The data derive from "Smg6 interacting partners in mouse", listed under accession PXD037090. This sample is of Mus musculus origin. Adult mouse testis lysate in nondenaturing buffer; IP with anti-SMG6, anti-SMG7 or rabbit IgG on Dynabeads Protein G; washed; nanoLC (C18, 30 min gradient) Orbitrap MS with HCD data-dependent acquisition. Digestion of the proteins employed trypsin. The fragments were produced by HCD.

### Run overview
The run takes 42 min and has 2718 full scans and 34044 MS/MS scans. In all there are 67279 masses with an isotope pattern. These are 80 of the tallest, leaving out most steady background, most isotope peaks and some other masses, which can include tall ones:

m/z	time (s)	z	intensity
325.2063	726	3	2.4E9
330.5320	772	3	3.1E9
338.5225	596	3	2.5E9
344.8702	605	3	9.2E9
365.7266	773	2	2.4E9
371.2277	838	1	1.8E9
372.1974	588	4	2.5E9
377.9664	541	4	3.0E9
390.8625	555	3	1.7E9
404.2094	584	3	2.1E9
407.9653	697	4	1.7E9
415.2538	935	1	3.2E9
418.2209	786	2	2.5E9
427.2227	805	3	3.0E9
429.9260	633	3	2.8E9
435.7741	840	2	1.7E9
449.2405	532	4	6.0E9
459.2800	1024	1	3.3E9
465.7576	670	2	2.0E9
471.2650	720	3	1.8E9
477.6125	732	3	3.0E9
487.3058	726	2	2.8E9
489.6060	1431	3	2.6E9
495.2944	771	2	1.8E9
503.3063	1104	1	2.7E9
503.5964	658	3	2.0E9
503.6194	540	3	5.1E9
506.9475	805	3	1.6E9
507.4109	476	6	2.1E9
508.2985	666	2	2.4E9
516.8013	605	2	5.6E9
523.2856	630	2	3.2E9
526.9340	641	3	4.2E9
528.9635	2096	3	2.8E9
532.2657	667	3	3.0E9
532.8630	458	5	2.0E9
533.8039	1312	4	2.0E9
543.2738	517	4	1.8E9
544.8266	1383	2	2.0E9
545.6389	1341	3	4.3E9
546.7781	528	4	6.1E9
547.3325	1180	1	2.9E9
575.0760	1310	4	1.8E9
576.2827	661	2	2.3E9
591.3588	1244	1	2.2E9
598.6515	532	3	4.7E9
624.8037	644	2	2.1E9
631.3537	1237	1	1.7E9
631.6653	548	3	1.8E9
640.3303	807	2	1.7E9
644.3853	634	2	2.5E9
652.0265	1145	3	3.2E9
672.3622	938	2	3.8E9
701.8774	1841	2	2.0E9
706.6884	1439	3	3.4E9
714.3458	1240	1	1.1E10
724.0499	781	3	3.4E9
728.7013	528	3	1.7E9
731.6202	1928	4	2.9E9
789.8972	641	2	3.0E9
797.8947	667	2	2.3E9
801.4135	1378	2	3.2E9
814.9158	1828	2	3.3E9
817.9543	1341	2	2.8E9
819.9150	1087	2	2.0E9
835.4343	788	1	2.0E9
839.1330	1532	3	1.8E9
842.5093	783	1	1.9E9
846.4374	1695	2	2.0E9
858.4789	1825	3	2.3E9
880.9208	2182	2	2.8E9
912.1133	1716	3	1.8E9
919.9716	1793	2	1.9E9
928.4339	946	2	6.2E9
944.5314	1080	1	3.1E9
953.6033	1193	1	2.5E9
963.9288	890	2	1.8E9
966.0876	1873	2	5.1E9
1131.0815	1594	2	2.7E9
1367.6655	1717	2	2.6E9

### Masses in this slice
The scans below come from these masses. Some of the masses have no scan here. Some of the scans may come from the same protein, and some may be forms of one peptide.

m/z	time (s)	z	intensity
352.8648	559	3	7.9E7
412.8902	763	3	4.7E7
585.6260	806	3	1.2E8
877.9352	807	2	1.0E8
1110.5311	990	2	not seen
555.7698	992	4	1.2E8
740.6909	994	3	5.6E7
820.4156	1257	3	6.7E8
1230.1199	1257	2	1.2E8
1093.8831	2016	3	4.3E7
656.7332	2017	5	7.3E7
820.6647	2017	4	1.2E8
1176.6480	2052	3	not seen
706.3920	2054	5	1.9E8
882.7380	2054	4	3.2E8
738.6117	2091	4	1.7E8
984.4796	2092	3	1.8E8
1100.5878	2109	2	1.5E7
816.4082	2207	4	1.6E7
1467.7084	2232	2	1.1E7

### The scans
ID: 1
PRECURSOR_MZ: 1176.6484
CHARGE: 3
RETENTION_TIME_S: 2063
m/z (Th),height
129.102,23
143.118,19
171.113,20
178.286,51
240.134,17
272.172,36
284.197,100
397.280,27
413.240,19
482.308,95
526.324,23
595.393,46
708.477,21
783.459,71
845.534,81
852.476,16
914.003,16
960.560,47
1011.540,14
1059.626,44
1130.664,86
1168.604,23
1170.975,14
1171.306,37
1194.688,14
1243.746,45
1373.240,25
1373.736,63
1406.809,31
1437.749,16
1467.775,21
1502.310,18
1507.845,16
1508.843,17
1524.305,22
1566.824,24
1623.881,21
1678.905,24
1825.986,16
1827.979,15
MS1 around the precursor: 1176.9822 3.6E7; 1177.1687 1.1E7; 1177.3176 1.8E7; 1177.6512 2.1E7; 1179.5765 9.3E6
Call: GIIIEKEPSKVFFVDFGNTYIAVDHLLPIPR
Estimated probability: 99%
Peak assignments:
a2+ 143.12
b2+ 171.11
y2+ 272.17
b3+ 284.20
b4+ 397.28
y4+ 482.31
b5+ 526.32
y5+ 595.39
y6+ 708.48
b7+ 783.46
y7+ 845.53
y8+ 960.56
y18-H2O++ 1011.54
y9+ 1059.63
y10+ 1130.66
parent-NH3+++ 1170.98
parent-NH3+++ 13C 1171.31
b11+ 1194.69
y11+ 1243.75
y24++ 1373.24
y24++ 13C 1373.74
y12+ 1406.81
y25++ 1437.75
y13+ 1507.85
y13+ 13C 1508.84
y15+ 1678.91
y16+ 1825.99

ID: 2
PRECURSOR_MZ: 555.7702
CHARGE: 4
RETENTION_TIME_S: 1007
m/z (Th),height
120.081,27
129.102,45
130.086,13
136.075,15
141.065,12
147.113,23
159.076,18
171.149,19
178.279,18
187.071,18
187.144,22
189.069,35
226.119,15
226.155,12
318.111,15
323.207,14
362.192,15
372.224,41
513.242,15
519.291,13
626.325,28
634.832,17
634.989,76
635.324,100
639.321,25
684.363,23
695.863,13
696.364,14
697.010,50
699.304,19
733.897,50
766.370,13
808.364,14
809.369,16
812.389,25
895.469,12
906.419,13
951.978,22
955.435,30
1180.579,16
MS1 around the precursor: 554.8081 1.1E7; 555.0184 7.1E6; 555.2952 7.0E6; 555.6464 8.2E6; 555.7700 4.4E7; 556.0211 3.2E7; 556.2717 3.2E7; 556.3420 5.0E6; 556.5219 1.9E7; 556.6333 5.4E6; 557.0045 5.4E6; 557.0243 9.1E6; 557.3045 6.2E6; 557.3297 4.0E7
Call: MGEPSGRDLPPKFC[Carbamidomethyl]EFPQK
Estimated probability: 99%
Peak assignments:
immonium F 120.08
y1-H2O+ 129.10
y1-NH3+ 130.09
y1+ 147.11
int(GE-CO) 159.08
int(GE) 187.07
b2+ 189.07
int(PQ) 226.12
int(PK) 226.16
b3+ 318.11
int(PPK) 323.21
y3+ 372.22
int(PSGRD) 513.24
y4+ 519.29
int(PSGRDL) 626.33
y16+++ 634.99
y16+++ 13C 635.32
y10++ 639.32
y11++ 695.86
y11++ 13C 696.36
y18+++ 697.01
y6+ 808.36
int(PKFC[Carbamidomethyl]EF) 809.37
y16++ 951.98
y7+ 955.44
y9+ 1180.58

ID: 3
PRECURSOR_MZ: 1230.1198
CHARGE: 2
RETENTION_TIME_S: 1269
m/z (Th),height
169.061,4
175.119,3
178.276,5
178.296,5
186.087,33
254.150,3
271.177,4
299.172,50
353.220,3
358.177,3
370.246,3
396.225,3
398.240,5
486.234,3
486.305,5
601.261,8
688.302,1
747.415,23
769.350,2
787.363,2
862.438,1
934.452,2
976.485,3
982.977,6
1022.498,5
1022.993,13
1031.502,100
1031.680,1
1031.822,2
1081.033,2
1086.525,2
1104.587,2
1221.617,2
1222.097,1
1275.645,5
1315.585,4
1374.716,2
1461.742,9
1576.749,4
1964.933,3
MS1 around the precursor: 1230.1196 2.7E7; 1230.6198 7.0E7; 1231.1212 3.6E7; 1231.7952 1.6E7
Call: ANLVPPYQDSVGNKNDGGFPLTR
Estimated probability: 99%
Peak assignments:
b2-NH3+ 169.06
y1+ 175.12
b2+ 186.09
a3+ 271.18
b3+ 299.17
int(PPY) 358.18
a4+ 370.25
b4+ 398.24
int(PPYQ) 486.23
y4+ 486.31
int(PPYQD) 601.26
y7+ 747.42
y8+ 862.44
y17++ 934.45
y9+ 976.49
y18++ 982.98
y19-H2O++ 1022.50
y19-NH3++ 1022.99
y19++ 1031.50
y20++ 1081.03
y10+ 1104.59
parent-NH3++ 1221.62
y12+ 1275.65
y13+ 1374.72
y14+ 1461.74
y18+ 1964.93

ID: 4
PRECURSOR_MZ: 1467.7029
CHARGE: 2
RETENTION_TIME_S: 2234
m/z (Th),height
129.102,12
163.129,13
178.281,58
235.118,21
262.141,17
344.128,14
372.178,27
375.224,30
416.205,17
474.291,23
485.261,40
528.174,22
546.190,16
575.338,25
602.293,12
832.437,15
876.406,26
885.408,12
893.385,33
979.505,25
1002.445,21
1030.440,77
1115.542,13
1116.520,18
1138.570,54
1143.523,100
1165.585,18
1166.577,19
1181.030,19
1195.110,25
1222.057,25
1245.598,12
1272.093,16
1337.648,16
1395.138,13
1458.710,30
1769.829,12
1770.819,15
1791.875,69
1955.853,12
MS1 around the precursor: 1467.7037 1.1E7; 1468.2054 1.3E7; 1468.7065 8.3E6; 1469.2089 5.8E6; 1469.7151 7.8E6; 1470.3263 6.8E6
Call: C[Pyro-carbamidomethyl]SLSDIPHHIPEEVTAWFQETVLDK
Estimated probability: 70%
Alternative assignments: something unlisted (30%)
Peak assignments:
y1-H2O+ 129.10
int(PH) 235.12
y2+ 262.14
b3+ 344.13
int(PHH) 372.18
y3+ 375.22
y4+ 474.29
int(IPHH) 485.26
b5-H2O+ 528.17
b5+ 546.19
y5+ 575.34
y7+ 832.44
b16-H2O++ 876.41
b16++ 885.41
b8+ 893.39
y8+ 979.51
a9+ 1002.45
b9+ 1030.44
y19++ 1138.57
b10+ 1143.52
y9+ 1165.59
y20++ 1195.11
b21-H2O++ 1222.06
b22-NH3++ 1272.09
parent-H2O++ 1458.71
b16+ 1769.83
b16+ 13C 1770.82
y15+ 1791.88

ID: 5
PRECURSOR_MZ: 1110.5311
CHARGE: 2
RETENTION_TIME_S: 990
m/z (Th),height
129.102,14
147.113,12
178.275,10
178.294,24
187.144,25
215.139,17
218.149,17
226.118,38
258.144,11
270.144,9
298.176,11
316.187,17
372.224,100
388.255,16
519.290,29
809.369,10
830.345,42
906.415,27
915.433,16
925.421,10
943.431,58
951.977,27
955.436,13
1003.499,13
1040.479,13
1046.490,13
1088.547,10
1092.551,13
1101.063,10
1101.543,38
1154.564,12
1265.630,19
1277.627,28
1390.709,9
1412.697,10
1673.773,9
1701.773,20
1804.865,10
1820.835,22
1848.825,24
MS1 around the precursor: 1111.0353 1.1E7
Same neutral mass as scan 2, in a different charge state and at about the same time. The peaks in common include that scan's y1+, y3+, y4+, y7+ and y16++.
Call: MGEPSGRDLPPKFC[Carbamidomethyl]EFPQK
Estimated probability: 99%
Peak assignments:
y1-H2O+ 129.10
y1+ 147.11
int(PQ) 226.12
y2-NH3+ 258.14
y3+ 372.22
y4+ 519.29
int(PKFC[Carbamidomethyl]EF) 809.37
b8+ 830.35
a9+ 915.43
b9-H2O+ 925.42
b9+ 943.43
y16++ 951.98
y7+ 955.44
b10+ 1040.48
b12+ 1265.63
y10+ 1277.63
y11+ 1390.71
b13+ 1412.70
a15+ 1673.77
b15+ 1701.77
a16+ 1820.84
b16+ 1848.83

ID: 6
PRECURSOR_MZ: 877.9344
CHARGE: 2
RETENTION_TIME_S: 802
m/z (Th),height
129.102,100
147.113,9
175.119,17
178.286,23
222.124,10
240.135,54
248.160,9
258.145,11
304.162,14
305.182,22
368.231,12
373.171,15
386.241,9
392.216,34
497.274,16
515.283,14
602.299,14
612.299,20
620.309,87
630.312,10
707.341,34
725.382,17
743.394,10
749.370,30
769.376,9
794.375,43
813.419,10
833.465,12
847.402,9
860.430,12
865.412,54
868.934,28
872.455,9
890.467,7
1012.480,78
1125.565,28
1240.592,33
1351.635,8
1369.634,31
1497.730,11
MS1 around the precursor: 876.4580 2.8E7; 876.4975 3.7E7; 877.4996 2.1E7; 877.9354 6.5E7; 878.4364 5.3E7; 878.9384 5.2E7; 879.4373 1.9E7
Call: EKKEDIFASSPMSGTK
Estimated probability: 99%
Peak assignments:
y1-H2O+ 129.10
y1+ 147.11
b2-H2O+ 240.14
y2+ 248.16
b2+ 258.15
y3+ 305.18
b3-H2O+ 368.23
int(KED) 373.17
b3+ 386.24
y4+ 392.22
b4-H2O+ 497.27
b4+ 515.28
y6-H2O+ 602.30
b5-H2O+ 612.30
y6+ 620.31
b5+ 630.31
y7+ 707.34
b6-H2O+ 725.38
b6+ 743.39
y14++ 749.37
y8+ 794.38
y15++ 813.42
y9-H2O+ 847.40
y9+ 865.41
parent-H2O++ 868.93
b7-H2O+ 872.46
b7+ 890.47
y10+ 1012.48
y11+ 1125.57
y12+ 1240.59
y13-H2O+ 1351.64
y13+ 1369.63
y14+ 1497.73

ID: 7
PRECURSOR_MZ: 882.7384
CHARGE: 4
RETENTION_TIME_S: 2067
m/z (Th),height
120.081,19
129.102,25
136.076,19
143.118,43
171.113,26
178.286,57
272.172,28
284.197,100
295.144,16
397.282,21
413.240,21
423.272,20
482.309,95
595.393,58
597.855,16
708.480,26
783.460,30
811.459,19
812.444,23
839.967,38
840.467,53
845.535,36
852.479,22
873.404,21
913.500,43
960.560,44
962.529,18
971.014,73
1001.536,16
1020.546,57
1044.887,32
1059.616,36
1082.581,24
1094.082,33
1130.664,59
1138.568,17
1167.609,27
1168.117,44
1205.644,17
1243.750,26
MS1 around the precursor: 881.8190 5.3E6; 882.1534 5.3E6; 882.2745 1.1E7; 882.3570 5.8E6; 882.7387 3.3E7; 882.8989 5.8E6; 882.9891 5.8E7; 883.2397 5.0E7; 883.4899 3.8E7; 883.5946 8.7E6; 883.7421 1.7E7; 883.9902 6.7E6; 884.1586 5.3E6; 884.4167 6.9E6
Same neutral mass as scan 1, in a different charge state and at about the same time. Shared peaks include that scan's y4+, y5+, y6+, y7+, y8+, y9+, y10+ and y11+.
Call: GIIIEKEPSKVFFVDFGNTYIAVDHLLPIPR
Estimated probability: 99%
Peak assignments:
immonium F 120.08
immonium Y 136.08
a2+ 143.12
b2+ 171.11
y2+ 272.17
b3+ 284.20
int(FF) 295.14
b4+ 397.28
y7++ 423.27
y4+ 482.31
y5+ 595.39
b11++ 597.86
y6+ 708.48
b7+ 783.46
y14++ 811.46
y15++ 839.97
y15++ 13C 840.47
y7+ 845.54
y16++ 913.50
y8+ 960.56
y17++ 971.01
y26+++ 1001.54
y18++ 1020.55
y9+ 1059.62
y19++ 1094.08
y10+ 1130.66
y20++ 1167.61
y20++ 13C 1168.12
y11+ 1243.75

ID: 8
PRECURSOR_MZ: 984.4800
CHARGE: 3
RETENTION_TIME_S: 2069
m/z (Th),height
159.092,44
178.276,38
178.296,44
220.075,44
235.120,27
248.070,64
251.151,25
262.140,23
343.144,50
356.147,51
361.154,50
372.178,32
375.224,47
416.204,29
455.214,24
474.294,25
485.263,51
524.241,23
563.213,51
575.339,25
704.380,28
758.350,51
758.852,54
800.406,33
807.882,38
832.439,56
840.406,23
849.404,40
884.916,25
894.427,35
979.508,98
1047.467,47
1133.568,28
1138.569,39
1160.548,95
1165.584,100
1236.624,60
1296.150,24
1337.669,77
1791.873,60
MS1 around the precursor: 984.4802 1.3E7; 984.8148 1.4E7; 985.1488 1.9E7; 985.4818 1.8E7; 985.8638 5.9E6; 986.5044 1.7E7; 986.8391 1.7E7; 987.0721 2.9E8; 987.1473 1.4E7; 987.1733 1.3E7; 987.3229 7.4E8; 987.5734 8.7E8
Call: C[Carbamidomethyl]SLSDIPHHIPEEVTAWFQETVLDK
Estimated probability: 99%
Peak assignments:
immonium W 159.09
a2+ 220.08
int(PH) 235.12
b2+ 248.07
int(HI) 251.15
y2+ 262.14
b3-H2O+ 343.14
int(PEE) 356.15
b3+ 361.15
int(PHH) 372.18
y3+ 375.22
int(PEEV) 455.21
y4+ 474.29
int(IPHH) 485.26
b9++ 524.24
b5+ 563.21
y5+ 575.34
y6+ 704.38
b13++ 758.35
b13++ 13C 758.85
b14++ 807.88
y7+ 832.44
b15-H2O++ 849.40
b16-H2O++ 884.92
y8+ 979.51
b9+ 1047.47
y19++ 1138.57
b10+ 1160.55
y9+ 1165.58
y10+ 1236.62
y22++ 1296.15
y11+ 1337.67
y15+ 1791.87

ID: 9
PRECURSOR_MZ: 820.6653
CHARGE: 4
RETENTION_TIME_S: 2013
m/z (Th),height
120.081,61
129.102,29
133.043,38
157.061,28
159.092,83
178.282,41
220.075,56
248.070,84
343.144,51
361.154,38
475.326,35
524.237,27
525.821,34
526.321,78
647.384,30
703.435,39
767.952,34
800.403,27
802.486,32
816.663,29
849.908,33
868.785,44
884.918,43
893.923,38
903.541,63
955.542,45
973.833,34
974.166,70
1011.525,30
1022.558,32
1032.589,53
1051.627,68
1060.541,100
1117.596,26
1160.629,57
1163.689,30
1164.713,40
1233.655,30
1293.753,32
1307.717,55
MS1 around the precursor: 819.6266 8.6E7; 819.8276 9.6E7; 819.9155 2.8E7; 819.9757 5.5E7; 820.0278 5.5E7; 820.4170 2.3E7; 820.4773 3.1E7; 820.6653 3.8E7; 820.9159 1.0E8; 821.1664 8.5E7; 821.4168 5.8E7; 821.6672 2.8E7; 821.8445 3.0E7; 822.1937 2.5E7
Against scan 8, the neutral mass is about 328.21 Da heavier. Shared peaks include scan 8's b2+, b3+ and b9++. Moved by the same mass: that scan's y3+ to 703.44 (y6+ here), y5+ to 903.54 (y8+ here), y6+ to 1032.59 (y9+ here), y8+ to 1307.72 (y11+ here).
Call: C[Carbamidomethyl]SLSDIPHHIPEEVTAWFQETVLDKSLK
Estimated probability: 90%
Peak assignments:
immonium F 120.08
y1-H2O+ 129.10
a1+ 133.04
immonium W 159.09
a2+ 220.08
b2+ 248.07
b3-H2O+ 343.14
b3+ 361.15
y4+ 475.33
b9++ 524.24
y6+ 703.44
y22+++ 868.79
b16-H2O++ 884.92
b16++ 893.92
y8+ 903.54
y25+++ 973.83
y25+++ 13C 974.17
y26+++ 1011.53
y9+ 1032.59
y18++ 1060.54
y11+ 1307.72

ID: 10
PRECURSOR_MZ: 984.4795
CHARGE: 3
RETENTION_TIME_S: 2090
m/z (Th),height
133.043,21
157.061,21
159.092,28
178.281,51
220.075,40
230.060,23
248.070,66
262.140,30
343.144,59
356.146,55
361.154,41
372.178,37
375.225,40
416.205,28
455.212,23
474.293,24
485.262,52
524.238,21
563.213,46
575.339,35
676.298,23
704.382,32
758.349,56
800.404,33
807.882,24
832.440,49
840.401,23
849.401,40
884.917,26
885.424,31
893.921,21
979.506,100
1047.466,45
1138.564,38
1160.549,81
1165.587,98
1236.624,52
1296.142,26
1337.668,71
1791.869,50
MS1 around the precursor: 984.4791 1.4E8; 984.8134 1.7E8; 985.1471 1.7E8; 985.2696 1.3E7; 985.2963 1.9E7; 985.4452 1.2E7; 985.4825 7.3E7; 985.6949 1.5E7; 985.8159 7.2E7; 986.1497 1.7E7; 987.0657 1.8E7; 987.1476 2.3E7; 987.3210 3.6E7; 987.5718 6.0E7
Same precursor as scan 8 and at about the same time. Recurring here: scan 8's y7+, y8+, y9+, y10+, y11+, y15+, y19++ and y22++.
Call: C[Carbamidomethyl]SLSDIPHHIPEEVTAWFQETVLDK
Estimated probability: 99%
Peak assignments:
a1+ 133.04
immonium W 159.09
a2+ 220.08
b2-H2O+ 230.06
b2+ 248.07
y2+ 262.14
b3-H2O+ 343.14
int(PEE) 356.15
b3+ 361.15
int(PHH) 372.18
y3+ 375.23
int(PEEV) 455.21
y4+ 474.29
int(IPHH) 485.26
b9++ 524.24
b5+ 563.21
y5+ 575.34
b6+ 676.30
y6+ 704.38
b13++ 758.35
b14++ 807.88
y7+ 832.44
b15-H2O++ 849.40
b16-H2O++ 884.92
b16-H2O++ 13C 885.42
b16++ 893.92
y8+ 979.51
b9+ 1047.47
y19++ 1138.56
b10+ 1160.55
y9+ 1165.59
y10+ 1236.62
y22++ 1296.14
y11+ 1337.67
y15+ 1791.87

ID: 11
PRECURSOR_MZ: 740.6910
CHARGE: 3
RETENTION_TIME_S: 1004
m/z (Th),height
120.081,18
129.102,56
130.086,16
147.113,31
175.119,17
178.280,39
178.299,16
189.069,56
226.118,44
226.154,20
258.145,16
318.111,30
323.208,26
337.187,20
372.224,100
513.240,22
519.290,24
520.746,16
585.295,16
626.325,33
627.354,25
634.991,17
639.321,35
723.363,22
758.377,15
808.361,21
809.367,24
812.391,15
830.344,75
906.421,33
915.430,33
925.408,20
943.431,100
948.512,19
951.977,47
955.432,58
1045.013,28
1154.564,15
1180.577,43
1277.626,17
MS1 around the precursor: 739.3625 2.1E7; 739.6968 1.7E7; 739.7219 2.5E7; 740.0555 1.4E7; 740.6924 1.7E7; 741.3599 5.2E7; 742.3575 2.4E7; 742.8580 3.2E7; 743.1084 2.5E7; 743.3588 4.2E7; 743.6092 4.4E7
The same neutral mass as scan 2, at another charge and at about the same time. The peaks in common include that scan's y3+, y4+, y6+, y7+, y9+, y10++, y16++ and y16+++.
Call: MGEPSGRDLPPKFC[Carbamidomethyl]EFPQK
Estimated probability: 99%
Peak assignments:
immonium F 120.08
y1-H2O+ 129.10
y1-NH3+ 130.09
y1+ 147.11
b2+ 189.07
int(PQ) 226.12
int(PK) 226.15
y2-NH3+ 258.15
b3+ 318.11
int(PPK) 323.21
y3+ 372.22
int(PSGRD) 513.24
y4+ 519.29
b10++ 520.75
int(PSGRDL) 626.33
y16+++ 634.99
y10++ 639.32
y6+ 808.36
int(PKFC[Carbamidomethyl]EF) 809.37
b8+ 830.34
a9+ 915.43
b9-H2O+ 925.41
b9+ 943.43
y16++ 951.98
y7+ 955.43
y18++ 1045.01
y9+ 1180.58
y10+ 1277.63

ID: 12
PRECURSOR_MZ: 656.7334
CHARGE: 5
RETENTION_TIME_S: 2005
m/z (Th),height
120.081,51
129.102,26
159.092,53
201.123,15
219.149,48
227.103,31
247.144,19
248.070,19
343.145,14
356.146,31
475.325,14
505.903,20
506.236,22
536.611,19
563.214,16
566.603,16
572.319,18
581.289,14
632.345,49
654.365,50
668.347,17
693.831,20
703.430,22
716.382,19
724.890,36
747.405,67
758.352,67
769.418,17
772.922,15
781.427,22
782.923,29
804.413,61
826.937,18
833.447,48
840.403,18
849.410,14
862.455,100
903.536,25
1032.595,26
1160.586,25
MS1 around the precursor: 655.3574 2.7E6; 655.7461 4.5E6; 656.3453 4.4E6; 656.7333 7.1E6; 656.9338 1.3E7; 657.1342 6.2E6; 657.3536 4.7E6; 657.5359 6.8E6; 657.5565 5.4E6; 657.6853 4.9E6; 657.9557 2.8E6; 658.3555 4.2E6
Same neutral mass as scan 9, in a different charge state and at about the same time. Recurring here: scan 9's b2+, y4+, y6+ and y9+.
Call: C[Carbamidomethyl]SLSDIPHHIPEEVTAWFQETVLDKSLK
Estimated probability: 90%
Peak assignments:
immonium F 120.08
y1-H2O+ 129.10
immonium W 159.09
int(SL) 201.12
int(PE) 227.10
b2+ 248.07
b3-H2O+ 343.15
int(PEE) 356.15
y4+ 475.33
b13+++ 505.90
b13+++ 13C 506.24
b5+ 563.21
y10-NH3++ 572.32
y11++ 654.37
b12++ 693.83
y6+ 703.43
y12++ 747.41
b13++ 758.35
y13++ 782.92
y14++ 833.45
b15-H2O++ 849.41
y9+ 1032.60

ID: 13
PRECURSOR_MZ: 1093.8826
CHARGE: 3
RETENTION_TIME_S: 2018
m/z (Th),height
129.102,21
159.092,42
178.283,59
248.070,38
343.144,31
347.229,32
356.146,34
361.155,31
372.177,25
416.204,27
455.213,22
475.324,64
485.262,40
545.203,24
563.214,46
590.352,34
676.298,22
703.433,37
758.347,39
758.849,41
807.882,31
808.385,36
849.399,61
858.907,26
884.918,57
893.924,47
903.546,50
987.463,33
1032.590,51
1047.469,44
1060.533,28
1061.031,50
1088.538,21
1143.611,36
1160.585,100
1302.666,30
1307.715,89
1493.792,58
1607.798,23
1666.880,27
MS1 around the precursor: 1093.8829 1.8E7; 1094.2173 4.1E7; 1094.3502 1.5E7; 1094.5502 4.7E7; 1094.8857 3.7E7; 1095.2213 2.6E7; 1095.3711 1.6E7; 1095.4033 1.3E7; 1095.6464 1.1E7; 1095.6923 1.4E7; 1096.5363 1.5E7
Same neutral mass as scan 12, in a different charge state and at about the same time. Shared peaks include scan 12's b2+, b5+, b13++, y4+, y6+ and y9+.
Call: C[Carbamidomethyl]SLSDIPHHIPEEVTAWFQETVLDKSLK
Estimated probability: 99%
Peak assignments:
y1-H2O+ 129.10
immonium W 159.09
b2+ 248.07
b3-H2O+ 343.14
y3+ 347.23
int(PEE) 356.15
b3+ 361.16
int(PHH) 372.18
int(PEEV) 455.21
y4+ 475.32
int(IPHH) 485.26
b5-H2O+ 545.20
b5+ 563.21
y5+ 590.35
b6+ 676.30
y6+ 703.43
b13++ 758.35
b13++ 13C 758.85
b14++ 807.88
b14++ 13C 808.39
b15-H2O++ 849.40
b16-H2O++ 884.92
b16++ 893.92
y8+ 903.55
y9+ 1032.59
b9+ 1047.47
y18++ 1060.53
y18++ 13C 1061.03
y10-NH3+ 1143.61
y22++ 1302.67
y11+ 1307.72
y12+ 1493.79

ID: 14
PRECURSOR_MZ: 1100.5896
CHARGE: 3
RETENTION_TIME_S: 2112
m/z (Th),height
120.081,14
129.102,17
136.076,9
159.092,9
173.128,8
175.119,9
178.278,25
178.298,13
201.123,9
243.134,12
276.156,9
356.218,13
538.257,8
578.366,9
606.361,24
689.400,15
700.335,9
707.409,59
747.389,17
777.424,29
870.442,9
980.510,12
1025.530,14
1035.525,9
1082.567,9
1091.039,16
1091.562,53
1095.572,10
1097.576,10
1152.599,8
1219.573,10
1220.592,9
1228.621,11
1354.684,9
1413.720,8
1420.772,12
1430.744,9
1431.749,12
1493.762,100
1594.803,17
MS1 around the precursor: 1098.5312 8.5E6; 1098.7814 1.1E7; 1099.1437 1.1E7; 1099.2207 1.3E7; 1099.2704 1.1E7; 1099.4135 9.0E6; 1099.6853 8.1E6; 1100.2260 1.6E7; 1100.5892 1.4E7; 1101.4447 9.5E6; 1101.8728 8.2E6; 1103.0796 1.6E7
Call: unassigned

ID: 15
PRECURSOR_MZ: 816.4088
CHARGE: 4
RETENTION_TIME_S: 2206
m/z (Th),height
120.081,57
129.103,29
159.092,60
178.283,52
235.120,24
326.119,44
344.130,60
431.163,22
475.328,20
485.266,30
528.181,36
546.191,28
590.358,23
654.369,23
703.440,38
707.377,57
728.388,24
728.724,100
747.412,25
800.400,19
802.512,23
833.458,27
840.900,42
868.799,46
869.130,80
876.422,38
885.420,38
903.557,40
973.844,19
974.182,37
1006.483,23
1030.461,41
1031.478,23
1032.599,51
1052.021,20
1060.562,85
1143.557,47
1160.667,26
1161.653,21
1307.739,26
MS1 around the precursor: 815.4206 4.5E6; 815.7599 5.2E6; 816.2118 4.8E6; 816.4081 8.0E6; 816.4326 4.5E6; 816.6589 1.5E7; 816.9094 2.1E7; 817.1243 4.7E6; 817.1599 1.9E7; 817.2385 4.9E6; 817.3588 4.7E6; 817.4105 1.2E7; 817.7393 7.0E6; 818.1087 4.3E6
Relative to scan 13, this peptide measures about 17.02 Da lighter. Recurring here: that scan's y4+, y5+, y6+, y8+, y9+ and y11+. Shifted by that mass, divided by the ion's charge: scan 13's b3+ to 344.13, b5+ to 546.19, b9+ to 1030.46, b16++ to 885.42.
Call: C[Pyro-carbamidomethyl]SLSDIPHHIPEEVTAWFQETVLDKSLK
Estimated probability: 70%
Alternative assignments: something unlisted (30%)
Peak assignments:
immonium F 120.08
y1-H2O+ 129.10
immonium W 159.09
int(PH) 235.12
b3-H2O+ 326.12
b3+ 344.13
b4+ 431.16
y4+ 475.33
int(IPHH) 485.27
b5-H2O+ 528.18
b5+ 546.19
y5+ 590.36
y11++ 654.37
y6+ 703.44
y18+++ 707.38
y12++ 747.41
y7+ 802.51
y14++ 833.46
b15-H2O++ 840.90
y22+++ 868.80
y22+++ 13C 869.13
b16-H2O++ 876.42
b16++ 885.42
y8+ 903.56
y25+++ 973.84
y25+++ 13C 974.18
b9+ 1030.46
y9+ 1032.60
y18++ 1060.56
y10+ 1160.67
y11+ 1307.74

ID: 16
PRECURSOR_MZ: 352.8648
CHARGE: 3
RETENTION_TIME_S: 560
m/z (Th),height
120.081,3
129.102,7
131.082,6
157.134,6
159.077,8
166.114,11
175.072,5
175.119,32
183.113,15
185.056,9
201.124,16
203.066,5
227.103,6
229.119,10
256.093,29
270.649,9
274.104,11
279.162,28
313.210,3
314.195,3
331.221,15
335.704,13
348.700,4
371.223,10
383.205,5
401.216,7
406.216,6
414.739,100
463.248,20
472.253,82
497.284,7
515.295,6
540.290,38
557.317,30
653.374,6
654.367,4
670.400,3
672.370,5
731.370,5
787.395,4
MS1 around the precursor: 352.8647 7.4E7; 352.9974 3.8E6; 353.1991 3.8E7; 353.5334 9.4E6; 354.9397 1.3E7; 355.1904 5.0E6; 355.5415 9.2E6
Call: LDSALPERR
Estimated probability: 99%
Peak assignments:
int(SA-CO) 131.08
int(SA) 159.08
y2++ 166.11
int(DS-CO) 175.07
y1+ 175.12
int(DS-H2O) 185.06
a2+ 201.12
int(DS) 203.07
int(PE) 227.10
b2+ 229.12
int(DSA-H2O) 256.09
y4-NH3++ 270.65
int(DSA) 274.10
y4++ 279.16
y2-H2O+ 313.21
y2-NH3+ 314.20
y2+ 331.22
y5++ 335.70
y6++ 371.22
int(PER) 383.21
y7++ 414.74
y8-H2O++ 463.25
y8++ 472.25
y4-NH3+ 540.29
y4+ 557.32
y5-NH3+ 653.37
y5+ 670.40

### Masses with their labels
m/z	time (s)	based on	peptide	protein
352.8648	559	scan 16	LDSALPERR	Tdrd6
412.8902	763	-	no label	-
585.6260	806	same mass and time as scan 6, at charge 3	EKKEDIFASSPMSGTK	Tdrd6
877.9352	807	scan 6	EKKEDIFASSPMSGTK	Tdrd6
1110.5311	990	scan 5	MGEPSGRDLPPKFC[Carbamidomethyl]EFPQK	Tdrd6
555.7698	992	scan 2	MGEPSGRDLPPKFC[Carbamidomethyl]EFPQK	Tdrd6
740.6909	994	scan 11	MGEPSGRDLPPKFC[Carbamidomethyl]EFPQK	Tdrd6
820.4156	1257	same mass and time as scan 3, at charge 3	ANLVPPYQDSVGNKNDGGFPLTR	Tdrd6
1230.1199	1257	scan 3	ANLVPPYQDSVGNKNDGGFPLTR	Tdrd6
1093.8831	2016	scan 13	C[Carbamidomethyl]SLSDIPHHIPEEVTAWFQETVLDKSLK	Tdrd6
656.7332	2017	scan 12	C[Carbamidomethyl]SLSDIPHHIPEEVTAWFQETVLDKSLK	Tdrd6
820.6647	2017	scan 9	C[Carbamidomethyl]SLSDIPHHIPEEVTAWFQETVLDKSLK	Tdrd6
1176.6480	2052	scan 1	GIIIEKEPSKVFFVDFGNTYIAVDHLLPIPR	Tdrd6
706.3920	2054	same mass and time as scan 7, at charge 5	GIIIEKEPSKVFFVDFGNTYIAVDHLLPIPR	Tdrd6
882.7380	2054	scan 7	GIIIEKEPSKVFFVDFGNTYIAVDHLLPIPR	Tdrd6
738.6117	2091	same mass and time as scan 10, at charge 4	C[Carbamidomethyl]SLSDIPHHIPEEVTAWFQETVLDK	Tdrd6
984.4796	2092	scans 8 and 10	C[Carbamidomethyl]SLSDIPHHIPEEVTAWFQETVLDK	Tdrd6
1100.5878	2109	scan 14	no label	-
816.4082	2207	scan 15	C[Pyro-carbamidomethyl]SLSDIPHHIPEEVTAWFQETVLDKSLK (uncertain)	Tdrd6, if the peptide is right
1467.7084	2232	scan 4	C[Pyro-carbamidomethyl]SLSDIPHHIPEEVTAWFQETVLDK (uncertain)	Tdrd6, if the peptide is right

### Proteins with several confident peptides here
- Scans 1, 2, 3, 5, 6, 7, 8, 9, 10, 11, 12, 13 and 16: 7 peptides of Tudor domain-containing protein 6 (Tdrd6, P61407). These scans cover residues 1057-1087, 1102-1129 and 1239-1305 of its 2134 residues. Scans 4 and 15 may belong here too.